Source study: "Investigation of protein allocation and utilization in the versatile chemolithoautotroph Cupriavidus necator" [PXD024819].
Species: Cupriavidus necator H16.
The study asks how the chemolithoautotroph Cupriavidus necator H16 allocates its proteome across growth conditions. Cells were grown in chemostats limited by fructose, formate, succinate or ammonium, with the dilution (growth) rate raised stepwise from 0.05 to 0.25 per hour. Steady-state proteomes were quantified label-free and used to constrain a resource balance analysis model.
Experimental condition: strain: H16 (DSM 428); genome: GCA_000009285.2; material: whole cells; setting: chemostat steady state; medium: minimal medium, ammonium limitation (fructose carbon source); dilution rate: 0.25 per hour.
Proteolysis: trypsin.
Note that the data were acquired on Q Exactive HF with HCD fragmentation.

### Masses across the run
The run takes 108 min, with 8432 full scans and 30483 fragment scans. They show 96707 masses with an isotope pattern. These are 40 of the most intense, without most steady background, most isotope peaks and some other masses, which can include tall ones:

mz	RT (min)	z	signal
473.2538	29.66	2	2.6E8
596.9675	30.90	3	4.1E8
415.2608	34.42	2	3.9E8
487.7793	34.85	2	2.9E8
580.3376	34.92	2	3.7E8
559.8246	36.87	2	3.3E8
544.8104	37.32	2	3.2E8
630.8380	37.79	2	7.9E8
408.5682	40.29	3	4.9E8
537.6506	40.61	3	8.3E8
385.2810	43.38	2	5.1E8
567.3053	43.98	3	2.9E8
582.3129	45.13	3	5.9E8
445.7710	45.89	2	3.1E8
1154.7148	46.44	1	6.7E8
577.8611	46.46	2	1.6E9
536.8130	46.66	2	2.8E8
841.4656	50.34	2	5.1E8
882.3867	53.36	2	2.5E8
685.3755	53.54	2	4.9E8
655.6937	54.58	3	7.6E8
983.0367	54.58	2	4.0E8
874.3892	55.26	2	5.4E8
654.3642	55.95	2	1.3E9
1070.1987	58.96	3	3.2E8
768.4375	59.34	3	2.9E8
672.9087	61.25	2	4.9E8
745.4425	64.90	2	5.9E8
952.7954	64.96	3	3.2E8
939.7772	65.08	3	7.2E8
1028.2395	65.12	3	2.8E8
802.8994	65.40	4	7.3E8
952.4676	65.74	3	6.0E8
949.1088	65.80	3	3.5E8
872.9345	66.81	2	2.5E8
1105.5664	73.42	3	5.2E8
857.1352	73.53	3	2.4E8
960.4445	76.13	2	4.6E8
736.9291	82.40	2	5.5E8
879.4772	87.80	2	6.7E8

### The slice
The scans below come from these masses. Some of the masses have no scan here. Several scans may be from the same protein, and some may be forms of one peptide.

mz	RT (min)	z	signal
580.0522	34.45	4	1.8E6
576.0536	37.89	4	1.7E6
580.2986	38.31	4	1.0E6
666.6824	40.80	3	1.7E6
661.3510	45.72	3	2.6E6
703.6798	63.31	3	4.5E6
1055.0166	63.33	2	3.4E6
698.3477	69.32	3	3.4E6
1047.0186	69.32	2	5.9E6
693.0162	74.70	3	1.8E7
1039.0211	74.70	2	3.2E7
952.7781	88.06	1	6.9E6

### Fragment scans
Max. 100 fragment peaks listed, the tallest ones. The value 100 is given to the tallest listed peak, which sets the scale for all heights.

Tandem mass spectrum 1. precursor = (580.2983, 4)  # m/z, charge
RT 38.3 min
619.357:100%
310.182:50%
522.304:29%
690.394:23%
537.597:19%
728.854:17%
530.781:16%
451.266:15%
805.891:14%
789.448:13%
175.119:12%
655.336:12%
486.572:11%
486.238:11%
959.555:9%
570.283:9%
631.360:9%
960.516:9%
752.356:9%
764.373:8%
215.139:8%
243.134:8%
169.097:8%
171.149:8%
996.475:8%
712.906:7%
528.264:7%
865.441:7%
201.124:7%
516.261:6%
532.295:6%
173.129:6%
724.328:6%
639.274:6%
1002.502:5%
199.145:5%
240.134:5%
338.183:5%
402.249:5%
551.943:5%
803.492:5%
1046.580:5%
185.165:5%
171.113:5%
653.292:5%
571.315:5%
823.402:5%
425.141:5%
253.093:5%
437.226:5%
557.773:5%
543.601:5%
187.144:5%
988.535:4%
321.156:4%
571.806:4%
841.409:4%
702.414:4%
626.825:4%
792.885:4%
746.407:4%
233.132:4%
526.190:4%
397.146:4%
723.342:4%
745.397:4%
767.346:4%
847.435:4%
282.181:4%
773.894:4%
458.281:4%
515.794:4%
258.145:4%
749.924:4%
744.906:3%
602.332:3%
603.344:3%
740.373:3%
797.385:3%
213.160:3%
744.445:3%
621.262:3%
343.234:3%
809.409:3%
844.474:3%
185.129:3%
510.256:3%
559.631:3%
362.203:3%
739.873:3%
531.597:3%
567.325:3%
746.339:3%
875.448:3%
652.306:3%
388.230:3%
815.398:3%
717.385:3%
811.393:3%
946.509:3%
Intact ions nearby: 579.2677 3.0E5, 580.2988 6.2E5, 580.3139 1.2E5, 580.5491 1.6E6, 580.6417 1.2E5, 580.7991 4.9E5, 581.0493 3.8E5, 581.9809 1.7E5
Peak annotations: 169.097 internal AP | 171.113 internal IG | 175.119 y1 | 185.129 internal AL | 187.144 internal TL-CO | 215.139 internal TL | 240.134 internal APA | 282.181 internal PAL | 310.182 y5++ | 321.156 y2-NH3 | 338.183 y2 | 397.146 a4 | 425.141 b4 | 437.226 b12+++ | 451.266 y3 | 486.238 b13+++ | 486.572 b13+++ 13C | 522.304 y4 | 526.190 b5 | 543.601 b15+++ | 570.283 b10++ | 602.332 y5-NH3 | 619.357 y5 | 621.262 b6-H2O | 626.825 b11++ | 639.274 b6 | 655.336 b12++ | 690.394 y6 | 728.854 b13++ | 752.356 b7 | 764.373 b14++ | 805.891 b15-H2O++ | 841.409 b16-H2O++ | 844.474 y8-H2O | 847.435 b8-H2O | 865.441 b8 | 1002.502 b9
Best hit: N(+0.98)DGHTLLIHHIGM(+15.99)ATAPALYR
Posterior probability: 98%
Source protein: Probable extra-cytoplasmic solute receptor (H16_A0198, Q0KF71)

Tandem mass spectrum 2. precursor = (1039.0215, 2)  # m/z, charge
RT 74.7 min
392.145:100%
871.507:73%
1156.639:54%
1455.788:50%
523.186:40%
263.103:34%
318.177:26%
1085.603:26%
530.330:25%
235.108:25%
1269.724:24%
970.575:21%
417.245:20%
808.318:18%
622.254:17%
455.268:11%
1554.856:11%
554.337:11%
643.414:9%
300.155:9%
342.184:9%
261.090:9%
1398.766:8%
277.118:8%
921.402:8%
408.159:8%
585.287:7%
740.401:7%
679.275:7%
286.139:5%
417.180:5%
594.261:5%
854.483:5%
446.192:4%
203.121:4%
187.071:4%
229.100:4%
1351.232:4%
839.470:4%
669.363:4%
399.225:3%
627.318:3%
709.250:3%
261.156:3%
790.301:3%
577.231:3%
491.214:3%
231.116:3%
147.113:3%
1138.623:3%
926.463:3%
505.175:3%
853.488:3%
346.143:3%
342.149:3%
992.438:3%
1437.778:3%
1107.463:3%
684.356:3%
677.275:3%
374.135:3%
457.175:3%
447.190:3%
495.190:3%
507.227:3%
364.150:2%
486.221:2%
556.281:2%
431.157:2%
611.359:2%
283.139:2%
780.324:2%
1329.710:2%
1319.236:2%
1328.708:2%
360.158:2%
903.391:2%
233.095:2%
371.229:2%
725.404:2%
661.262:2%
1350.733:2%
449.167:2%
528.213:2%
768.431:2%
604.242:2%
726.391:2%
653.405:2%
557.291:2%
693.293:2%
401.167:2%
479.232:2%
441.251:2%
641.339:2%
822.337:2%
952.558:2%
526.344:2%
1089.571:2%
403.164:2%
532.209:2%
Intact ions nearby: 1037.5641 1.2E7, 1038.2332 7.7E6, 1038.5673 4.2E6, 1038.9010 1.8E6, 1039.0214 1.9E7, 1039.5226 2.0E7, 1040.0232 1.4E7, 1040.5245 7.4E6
Peak annotations: 147.113 y1 | 187.071 internal GE | 203.121 internal MV-CO | 229.100 internal PM | 231.116 internal MV | 233.095 internal EM-CO | 235.108 a2 | 261.090 internal EM | 261.156 y2 | 263.103 b2 | 277.118 internal FE | 286.139 internal VGE | 300.155 internal GEI | 318.177 y3 | 342.149 internal EMV-H2O | 342.184 internal PMI | 360.158 internal EMV | 364.150 a3 | 374.135 b3-H2O | 392.145 b3 | 399.225 internal VGEI | 408.159 internal FEM | 417.180 internal EMVG | 417.245 y4 | 441.251 internal VPMI | 455.268 internal PMIL | 495.190 a4 | 505.175 b4-H2O | 507.227 internal FEMV | 523.186 b4 | 530.330 y5 | 554.337 internal PMILV | 594.261 a5 | 604.242 b5-H2O | 611.359 internal PMILVG | 622.254 b5 | 643.414 y6 | 661.262 b6-H2O | 679.275 b6 | 780.324 a7 | 790.301 b7-H2O | 808.318 b7 | 854.483 y8-NH3 | 871.507 y8 | 903.391 b8-H2O | 921.402 b8 | 970.575 y9 | 992.438 b9 | 1085.603 y10 | 1107.463 b10 | 1138.623 y11-H2O | 1156.639 y11 | 1269.724 y12 | 1398.766 y13 | 1437.778 y14-H2O | 1455.788 y14 | 1554.856 y15
Best hit: DFEMVGEIADVPMILVGNK
Posterior probability: 99%
Source protein: Probable extra-cytoplasmic solute receptor (H16_A0198, Q0KF71)

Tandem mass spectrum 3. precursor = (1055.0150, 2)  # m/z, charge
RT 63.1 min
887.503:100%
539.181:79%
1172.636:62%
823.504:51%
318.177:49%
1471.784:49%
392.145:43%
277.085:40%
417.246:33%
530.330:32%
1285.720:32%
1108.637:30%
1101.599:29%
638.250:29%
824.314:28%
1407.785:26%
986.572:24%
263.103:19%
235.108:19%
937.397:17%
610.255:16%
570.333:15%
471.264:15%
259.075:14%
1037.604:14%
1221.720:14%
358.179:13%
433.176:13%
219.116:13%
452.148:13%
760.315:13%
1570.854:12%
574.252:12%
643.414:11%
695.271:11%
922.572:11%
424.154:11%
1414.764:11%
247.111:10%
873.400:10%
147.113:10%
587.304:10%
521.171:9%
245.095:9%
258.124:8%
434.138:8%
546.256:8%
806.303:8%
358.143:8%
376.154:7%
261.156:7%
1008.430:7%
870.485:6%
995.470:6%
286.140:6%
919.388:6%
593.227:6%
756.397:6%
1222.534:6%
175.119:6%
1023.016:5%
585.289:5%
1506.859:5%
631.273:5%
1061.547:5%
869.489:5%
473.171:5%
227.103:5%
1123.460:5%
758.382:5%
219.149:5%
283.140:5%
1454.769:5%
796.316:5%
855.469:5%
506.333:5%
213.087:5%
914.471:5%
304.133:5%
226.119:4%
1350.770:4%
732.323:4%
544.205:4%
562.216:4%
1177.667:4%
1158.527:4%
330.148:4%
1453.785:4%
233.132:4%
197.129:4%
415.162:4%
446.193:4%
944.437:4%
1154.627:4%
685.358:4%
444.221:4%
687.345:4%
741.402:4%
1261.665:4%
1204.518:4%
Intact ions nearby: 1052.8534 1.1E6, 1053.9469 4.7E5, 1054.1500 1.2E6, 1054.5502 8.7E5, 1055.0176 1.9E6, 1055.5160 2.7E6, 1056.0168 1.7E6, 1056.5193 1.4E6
Compared with scan 2, this peptide measures about 31.99 Da heavier. The peaks in common include that scan's b2, b3, y1, y2, y3, y4, y5 and y6.
Peak annotations: 147.113 y1 | 197.129 internal VP | 219.116 internal M(+15.99)V-CO | 235.108 a2 | 245.095 b2-H2O | 247.111 internal M(+15.99)V | 259.075 internal EM(+15.99)-H2O | 261.156 y2 | 263.103 b2 | 277.085 internal EM(+15.99) | 286.140 internal VGE | 304.133 internal M(+15.99)VG | 318.177 y3 | 358.143 internal EM(+15.99)V-H2O | 358.179 internal PM(+15.99)I | 376.154 internal EM(+15.99)V | 392.145 b3 | 417.246 y4 | 424.154 internal FEM(+15.99) | 433.176 internal EM(+15.99)VG | 471.264 internal PM(+15.99)IL | 521.171 b4-H2O | 530.330 y5 | 539.181 b4 | 570.333 internal PM(+15.99)ILV | 574.252 b5-CH4SO | 610.255 a5 | 631.273 b6-CH4SO | 638.250 b5 | 643.414 y6 | 695.271 b6 | 760.315 b7-CH4SO | 796.316 a7 | 806.303 b7-H2O | 823.504 y8-CH4SO | 824.314 b7 | 873.400 b8-CH4SO | 887.503 y8 | 919.388 b8-H2O | 922.572 y9-CH4SO | 937.397 b8 | 944.437 b9-CH4SO | 986.572 y9 | 1008.430 b9 | 1023.016 parent-CH4SO++ | 1037.604 y10-CH4SO | 1101.599 y10 | 1108.637 y11-CH4SO | 1123.460 b10 | 1154.627 y11-H2O | 1158.527 b11-CH4SO | 1172.636 y11 | 1204.518 b11-H2O | 1221.720 y12-CH4SO | 1222.534 b11 | 1285.720 y12 | 1350.770 y13-CH4SO | 1407.785 y14-CH4SO | 1414.764 y13 | 1453.785 y14-H2O | 1454.769 y14-NH3 | 1471.784 y14 | 1506.859 y15-CH4SO | 1570.854 y15
Best hit: DFEM(+15.99)VGEIADVPM(+15.99)ILVGNK
Posterior probability: 99%
Source protein: Probable extra-cytoplasmic solute receptor (H16_A0198, Q0KF71)

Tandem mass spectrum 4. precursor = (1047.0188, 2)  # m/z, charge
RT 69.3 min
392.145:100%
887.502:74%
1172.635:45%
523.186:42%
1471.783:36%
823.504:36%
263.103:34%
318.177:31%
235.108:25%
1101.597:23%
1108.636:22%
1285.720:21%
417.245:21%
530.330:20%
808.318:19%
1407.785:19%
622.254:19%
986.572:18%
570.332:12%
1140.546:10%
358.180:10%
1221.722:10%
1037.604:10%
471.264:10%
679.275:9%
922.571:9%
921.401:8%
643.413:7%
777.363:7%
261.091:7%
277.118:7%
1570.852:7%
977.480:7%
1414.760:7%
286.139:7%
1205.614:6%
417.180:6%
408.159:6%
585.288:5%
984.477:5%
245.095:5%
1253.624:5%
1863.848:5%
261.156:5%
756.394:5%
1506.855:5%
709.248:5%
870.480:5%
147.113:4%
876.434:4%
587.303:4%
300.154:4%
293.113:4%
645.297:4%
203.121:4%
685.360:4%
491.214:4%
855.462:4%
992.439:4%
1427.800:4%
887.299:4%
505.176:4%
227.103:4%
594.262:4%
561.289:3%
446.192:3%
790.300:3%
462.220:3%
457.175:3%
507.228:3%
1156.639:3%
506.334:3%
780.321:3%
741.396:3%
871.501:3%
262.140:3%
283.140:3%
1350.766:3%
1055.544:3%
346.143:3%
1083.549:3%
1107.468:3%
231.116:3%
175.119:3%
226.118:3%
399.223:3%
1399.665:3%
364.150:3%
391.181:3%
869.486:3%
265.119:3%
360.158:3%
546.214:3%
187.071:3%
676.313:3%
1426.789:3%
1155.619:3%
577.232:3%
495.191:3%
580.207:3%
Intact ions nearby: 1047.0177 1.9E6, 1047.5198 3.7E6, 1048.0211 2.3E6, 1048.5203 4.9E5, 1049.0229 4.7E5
Against scan 3, the neutral mass is about 15.99 Da lighter. Recurring here: scan 3's y8, y9, y10, y11, y12, y13, y14 and y15. Moved by the same mass: that scan's b4 to 523.186, b5 to 622.254, b6 to 679.275, b7 to 808.318, b8 to 921.401.
Peak annotations: 147.113 y1 | 187.071 internal GE | 203.121 internal MV-CO | 231.116 internal MV | 235.108 a2 | 245.095 b2-H2O | 261.091 internal EM | 261.156 y2 | 263.103 b2 | 277.118 internal FE | 286.139 internal VGE | 300.154 internal GEI | 318.177 y3 | 358.180 internal PM(+15.99)I | 360.158 internal EMV | 364.150 a3 | 392.145 b3 | 399.223 internal VGEI | 408.159 internal FEM | 417.180 internal EMVG | 417.245 y4 | 471.264 internal PM(+15.99)IL | 495.191 a4 | 505.176 b4-H2O | 507.228 internal FEMV | 523.186 b4 | 530.330 y5 | 570.332 internal PM(+15.99)ILV | 594.262 a5 | 622.254 b5 | 643.413 y6 | 679.275 b6 | 780.321 a7 | 790.300 b7-H2O | 808.318 b7 | 823.504 y8-CH4SO | 870.480 y8-NH3 | 887.502 y8 | 921.401 b8 | 922.571 y9-CH4SO | 986.572 y9 | 992.439 b9 | 1037.604 y10-CH4SO | 1101.597 y10 | 1107.468 b10 | 1108.636 y11-CH4SO | 1155.619 y11-NH3 | 1172.635 y11 | 1221.722 y12-CH4SO | 1285.720 y12 | 1350.766 y13-CH4SO | 1407.785 y14-CH4SO | 1414.760 y13 | 1471.783 y14 | 1506.855 y15-CH4SO | 1570.852 y15
Best hit: DFEMVGEIADVPM(+15.99)ILVGNK
Posterior probability: 99%
Source protein: Probable extra-cytoplasmic solute receptor (H16_A0198, Q0KF71)

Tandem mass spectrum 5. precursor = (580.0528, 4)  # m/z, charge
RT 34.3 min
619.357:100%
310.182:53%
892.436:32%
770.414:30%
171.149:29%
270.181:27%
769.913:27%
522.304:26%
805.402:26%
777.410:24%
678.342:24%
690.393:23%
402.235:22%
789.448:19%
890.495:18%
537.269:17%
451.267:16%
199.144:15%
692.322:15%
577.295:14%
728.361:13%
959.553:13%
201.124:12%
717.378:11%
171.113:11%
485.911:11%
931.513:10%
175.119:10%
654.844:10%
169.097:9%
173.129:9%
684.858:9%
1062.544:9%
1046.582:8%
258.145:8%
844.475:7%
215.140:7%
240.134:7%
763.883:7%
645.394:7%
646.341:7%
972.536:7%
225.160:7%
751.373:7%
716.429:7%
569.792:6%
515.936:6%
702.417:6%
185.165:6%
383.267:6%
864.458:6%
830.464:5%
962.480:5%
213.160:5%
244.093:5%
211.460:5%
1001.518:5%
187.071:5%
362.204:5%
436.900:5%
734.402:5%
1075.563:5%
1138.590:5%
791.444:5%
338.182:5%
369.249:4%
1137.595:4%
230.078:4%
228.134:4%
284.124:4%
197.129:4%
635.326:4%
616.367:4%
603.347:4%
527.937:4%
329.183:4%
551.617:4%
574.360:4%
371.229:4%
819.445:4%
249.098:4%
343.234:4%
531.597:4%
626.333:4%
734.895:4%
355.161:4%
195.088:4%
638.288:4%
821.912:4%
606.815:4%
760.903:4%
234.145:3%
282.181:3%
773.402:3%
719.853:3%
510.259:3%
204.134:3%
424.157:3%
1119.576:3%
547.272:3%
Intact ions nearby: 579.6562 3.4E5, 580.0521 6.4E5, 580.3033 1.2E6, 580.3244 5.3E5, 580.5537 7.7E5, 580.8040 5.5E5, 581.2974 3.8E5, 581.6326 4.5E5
Relative to scan 1, the neutral mass is about 0.98 Da lighter. Shared peaks include scan 1's y1, y2, y3, y4, y5, y5++ and y6. Moved by the same mass: scan 1's b4 to 424.157, b6 to 638.288, b7 to 751.373, b8 to 864.458, b9 to 1001.518.
Peak annotations: 175.119 y1 | 230.078 b2 | 240.134 internal APA | 282.181 internal PAL | 310.182 y5++ | 338.182 y2 | 424.157 b4 | 436.900 b12+++ | 451.267 y3 | 485.911 b13+++ | 522.304 y4 | 569.792 b10++ | 619.357 y5 | 626.333 b11++ | 638.288 b6 | 654.844 b12++ | 690.393 y6 | 719.853 b13-NH3++ | 728.361 b13++ | 751.373 b7 | 763.883 b14++ | 791.444 y7 | 805.402 b15-H2O++ | 844.475 y8-H2O | 864.458 b8 | 1001.518 b9
Best hit: NDGHTLLIHHIGM(+15.99)ATAPALYR
Posterior probability: 99%
Source protein: Probable extra-cytoplasmic solute receptor (H16_A0198, Q0KF71)
Likely interfering peptide: LSGLSVQISQK [z=2] - 201.124 b2 | 258.145 b3 | 362.204 y3 | 371.229 b4 | 603.347 y5 | 702.417 y6 | 789.448 y7 | 959.553 y9 | 1046.582 y10

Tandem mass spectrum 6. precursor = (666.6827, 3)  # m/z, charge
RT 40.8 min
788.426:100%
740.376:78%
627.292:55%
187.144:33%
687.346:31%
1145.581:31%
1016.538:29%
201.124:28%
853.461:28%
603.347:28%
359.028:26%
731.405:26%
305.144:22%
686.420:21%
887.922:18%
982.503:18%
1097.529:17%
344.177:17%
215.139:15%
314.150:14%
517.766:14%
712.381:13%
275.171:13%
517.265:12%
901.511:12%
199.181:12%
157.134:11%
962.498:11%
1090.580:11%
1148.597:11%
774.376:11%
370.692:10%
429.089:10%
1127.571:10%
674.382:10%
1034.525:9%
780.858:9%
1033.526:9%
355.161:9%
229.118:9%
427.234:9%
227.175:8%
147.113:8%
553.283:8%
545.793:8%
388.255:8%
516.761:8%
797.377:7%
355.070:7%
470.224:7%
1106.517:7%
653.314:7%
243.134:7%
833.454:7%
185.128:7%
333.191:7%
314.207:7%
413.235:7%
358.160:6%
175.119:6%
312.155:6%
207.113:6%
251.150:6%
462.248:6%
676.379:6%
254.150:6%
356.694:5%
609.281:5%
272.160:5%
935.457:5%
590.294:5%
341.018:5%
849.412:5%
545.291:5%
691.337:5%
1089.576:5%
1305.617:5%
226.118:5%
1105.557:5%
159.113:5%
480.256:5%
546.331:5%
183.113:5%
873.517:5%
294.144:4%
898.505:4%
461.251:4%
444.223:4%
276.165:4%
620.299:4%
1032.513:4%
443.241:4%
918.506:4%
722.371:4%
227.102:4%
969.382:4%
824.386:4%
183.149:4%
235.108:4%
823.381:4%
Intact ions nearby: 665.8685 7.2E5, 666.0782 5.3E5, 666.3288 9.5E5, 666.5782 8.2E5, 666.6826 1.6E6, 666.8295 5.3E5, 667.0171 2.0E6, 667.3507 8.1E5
Peak annotations: 147.113 y1 | 187.144 internal TI-CO | 199.181 internal II-CO | 201.124 y2-NH3 | 215.139 internal TI | 227.175 internal II | 229.118 internal N(+0.98)L | 243.134 internal IE | 251.150 b2 | 254.150 internal GTI-H2O | 272.160 internal GTI | 275.171 y3 | 305.144 b6-H2O++ | 314.150 b6++ | 358.160 internal IEN(+0.98) | 370.692 b7++ | 388.255 y4 | 427.234 b8++ | 462.248 b5-H2O | 480.256 b5 | 603.347 y7 | 609.281 b6-H2O | 627.292 b6 | 674.382 y8 | 676.379 b7-CH4SO | 712.381 a7 | 722.371 b7-H2O | 731.405 y9 | 740.376 b7 | 788.426 y10 | 797.377 b17-NH3++ | 853.461 b8 | 901.511 y11 | 918.506 b9-CH4SO | 982.503 b9 | 1016.538 y12 | 1033.526 b10-CH4SO | 1034.525 b10-CH4SO 13C | 1097.529 b10 | 1127.571 y13-H2O | 1145.581 y13
Best hit: HLGATM(+15.99)IIEN(+0.98)LGGAGGTIGAK
Posterior probability: 99%
Source protein: Probable extra-cytoplasmic solute receptor (H16_A0198, Q0KF71)

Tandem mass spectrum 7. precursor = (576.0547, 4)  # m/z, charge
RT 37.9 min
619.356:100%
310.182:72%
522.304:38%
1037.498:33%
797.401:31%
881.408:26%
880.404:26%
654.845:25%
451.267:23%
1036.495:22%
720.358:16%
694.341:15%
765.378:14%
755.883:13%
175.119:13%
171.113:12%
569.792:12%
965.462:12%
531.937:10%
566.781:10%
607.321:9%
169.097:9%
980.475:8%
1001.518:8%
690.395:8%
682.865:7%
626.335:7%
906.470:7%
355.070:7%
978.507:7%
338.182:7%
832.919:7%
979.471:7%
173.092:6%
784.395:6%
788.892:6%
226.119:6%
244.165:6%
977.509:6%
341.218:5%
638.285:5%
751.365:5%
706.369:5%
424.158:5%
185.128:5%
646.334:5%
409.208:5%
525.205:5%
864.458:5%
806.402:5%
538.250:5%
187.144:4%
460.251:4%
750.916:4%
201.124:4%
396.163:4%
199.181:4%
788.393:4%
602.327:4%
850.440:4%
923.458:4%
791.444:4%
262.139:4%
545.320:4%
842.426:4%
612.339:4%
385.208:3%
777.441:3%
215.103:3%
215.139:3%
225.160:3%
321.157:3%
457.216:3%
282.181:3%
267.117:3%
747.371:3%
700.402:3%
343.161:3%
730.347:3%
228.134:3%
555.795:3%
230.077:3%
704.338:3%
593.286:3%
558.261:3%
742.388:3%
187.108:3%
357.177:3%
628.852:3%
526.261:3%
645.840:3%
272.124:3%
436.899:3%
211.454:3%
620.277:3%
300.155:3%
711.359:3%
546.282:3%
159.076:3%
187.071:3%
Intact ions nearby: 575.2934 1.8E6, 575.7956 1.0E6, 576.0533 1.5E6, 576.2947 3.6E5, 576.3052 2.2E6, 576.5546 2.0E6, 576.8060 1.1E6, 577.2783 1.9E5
Against scan 5, the neutral mass is about 15.99 Da lighter. The peaks in common include scan 5's y1, y2, y3, y4, y5, y5++, y6 and y7. Moved by the same mass, divided by the ion's charge: scan 5's b13++ to 720.358, b14++ to 755.883.
Peak annotations: 169.097 internal AP | 173.092 internal AT | 175.119 y1 | 185.128 internal AL | 187.144 internal TL-CO | 215.139 internal TL | 230.077 b2 | 282.181 internal PAL | 310.182 y5++ | 321.157 y2-NH3 | 338.182 y2 | 396.163 a4 | 424.158 b4 | 436.899 b12+++ | 451.267 y3 | 522.304 y4 | 525.205 b5 | 569.792 b10++ | 602.327 y5-NH3 | 619.356 y5 | 620.277 b6-H2O | 626.335 b11++ | 638.285 b6 | 645.840 b12-H2O++ | 646.334 b12-NH3++ | 654.845 b12++ | 690.395 y6 | 711.359 b13-H2O++ | 720.358 b13++ | 747.371 b14-NH3++ | 755.883 b14++ | 791.444 y7 | 797.401 b15-H2O++ | 806.402 b15++ | 832.919 b16-H2O++ | 864.458 b8 | 1001.518 b9
Best hit: NDGHTLLIHHIGMATAPALYR
Posterior probability: 99%
Source protein: Probable extra-cytoplasmic solute receptor (H16_A0198, Q0KF71)
Likely interfering peptide: IGVDAGVEFDK [z=2] - 171.113 b2 | 262.139 y2 | 385.208 b4 | 409.208 y3 | 538.250 y4 | 612.339 b7 | 694.341 y6 | 765.378 y7 | 880.404 y8 | 979.471 y9 | 1036.495 y10

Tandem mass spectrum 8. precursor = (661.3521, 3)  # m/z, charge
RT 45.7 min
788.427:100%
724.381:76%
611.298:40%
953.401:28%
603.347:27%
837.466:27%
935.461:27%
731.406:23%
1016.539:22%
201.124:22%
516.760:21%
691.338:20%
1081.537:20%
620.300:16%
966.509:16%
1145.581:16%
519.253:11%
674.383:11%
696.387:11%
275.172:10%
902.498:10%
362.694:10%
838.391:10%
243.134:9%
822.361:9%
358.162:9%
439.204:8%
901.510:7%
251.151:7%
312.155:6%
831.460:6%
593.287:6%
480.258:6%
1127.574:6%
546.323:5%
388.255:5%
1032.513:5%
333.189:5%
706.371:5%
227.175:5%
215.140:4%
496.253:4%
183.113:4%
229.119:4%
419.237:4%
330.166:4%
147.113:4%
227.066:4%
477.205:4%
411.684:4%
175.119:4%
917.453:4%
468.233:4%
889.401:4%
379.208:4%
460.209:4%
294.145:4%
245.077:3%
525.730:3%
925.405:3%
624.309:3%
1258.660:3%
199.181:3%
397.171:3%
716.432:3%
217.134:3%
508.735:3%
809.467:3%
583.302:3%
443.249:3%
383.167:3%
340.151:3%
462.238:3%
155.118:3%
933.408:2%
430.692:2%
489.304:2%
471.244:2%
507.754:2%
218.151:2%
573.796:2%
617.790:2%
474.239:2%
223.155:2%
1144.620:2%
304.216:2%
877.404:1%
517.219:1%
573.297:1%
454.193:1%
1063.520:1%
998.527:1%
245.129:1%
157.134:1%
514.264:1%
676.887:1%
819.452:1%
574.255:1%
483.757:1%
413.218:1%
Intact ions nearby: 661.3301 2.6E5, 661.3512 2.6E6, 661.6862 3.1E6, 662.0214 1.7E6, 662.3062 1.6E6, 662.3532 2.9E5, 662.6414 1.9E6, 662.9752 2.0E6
Against scan 6, this peptide measures about 15.99 Da lighter. The peaks in common include that scan's y4, y7, y8, y9, y10, y11, y12 and y13. Shifted by that mass, divided by the ion's charge: scan 6's b6 to 611.298, b7 to 724.381, b7++ to 362.694, b8 to 837.466, b8++ to 419.237.
Peak annotations: 147.113 y1 | 199.181 internal II-CO | 201.124 y2-NH3 | 215.140 internal TI | 218.151 y2 | 223.155 a2 | 227.066 internal EN(+0.98)-H2O | 227.175 internal II | 229.119 internal N(+0.98)L | 243.134 internal IE | 245.077 internal EN(+0.98) | 251.151 b2 | 275.172 y3 | 340.151 internal IEN(+0.98)-H2O | 358.162 internal IEN(+0.98) | 362.694 b7++ | 379.208 b4 | 388.255 y4 | 419.237 b8++ | 471.244 internal IIEN(+0.98) | 480.258 b5 | 483.757 b9++ | 489.304 y5 | 546.323 y6 | 573.297 y13++ | 583.302 a6 | 593.287 b6-H2O | 603.347 y7 | 611.298 b6 | 674.383 y8 | 696.387 a7 | 706.371 b7-H2O | 724.381 b7 | 731.406 y9 | 788.427 y10 | 809.467 a8 | 819.452 b8-H2O | 837.466 b8 | 901.510 y11 | 966.509 b9 | 998.527 y12-H2O | 1016.539 y12 | 1063.520 b10-H2O | 1081.537 b10 | 1127.574 y13-H2O | 1145.581 y13 | 1258.660 y14
Best hit: HLGATMIIEN(+0.98)LGGAGGTIGAK
Posterior probability: 99%
Source protein: Probable extra-cytoplasmic solute receptor (H16_A0198, Q0KF71)

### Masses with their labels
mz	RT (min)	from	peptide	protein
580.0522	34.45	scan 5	NDGHTLLIHHIGM(+15.99)ATAPALYR	Probable extra-cytoplasmic solute receptor (Q0KF71)
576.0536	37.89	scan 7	NDGHTLLIHHIGMATAPALYR	Probable extra-cytoplasmic solute receptor (Q0KF71)
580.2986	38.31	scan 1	N(+0.98)DGHTLLIHHIGM(+15.99)ATAPALYR	Probable extra-cytoplasmic solute receptor (Q0KF71)
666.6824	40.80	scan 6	HLGATM(+15.99)IIEN(+0.98)LGGAGGTIGAK	Probable extra-cytoplasmic solute receptor (Q0KF71)
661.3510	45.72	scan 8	HLGATMIIEN(+0.98)LGGAGGTIGAK	Probable extra-cytoplasmic solute receptor (Q0KF71)
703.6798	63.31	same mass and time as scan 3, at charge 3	DFEM(+15.99)VGEIADVPM(+15.99)ILVGNK	Probable extra-cytoplasmic solute receptor (Q0KF71)
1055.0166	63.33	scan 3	DFEM(+15.99)VGEIADVPM(+15.99)ILVGNK	Probable extra-cytoplasmic solute receptor (Q0KF71)
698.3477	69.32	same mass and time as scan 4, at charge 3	DFEMVGEIADVPM(+15.99)ILVGNK	Probable extra-cytoplasmic solute receptor (Q0KF71)
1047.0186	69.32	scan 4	DFEMVGEIADVPM(+15.99)ILVGNK	Probable extra-cytoplasmic solute receptor (Q0KF71)
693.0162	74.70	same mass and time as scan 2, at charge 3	DFEMVGEIADVPMILVGNK	Probable extra-cytoplasmic solute receptor (Q0KF71)
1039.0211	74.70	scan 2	DFEMVGEIADVPMILVGNK	Probable extra-cytoplasmic solute receptor (Q0KF71)
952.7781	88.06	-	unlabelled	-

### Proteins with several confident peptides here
- Scans 1, 2, 3, 4, 5, 6, 7 and 8: 3 peptides of Probable extra-cytoplasmic solute receptor (H16_A0198, Q0KF71). These scans cover residues 60-80, 87-107 and 116-134 of its 328 residues.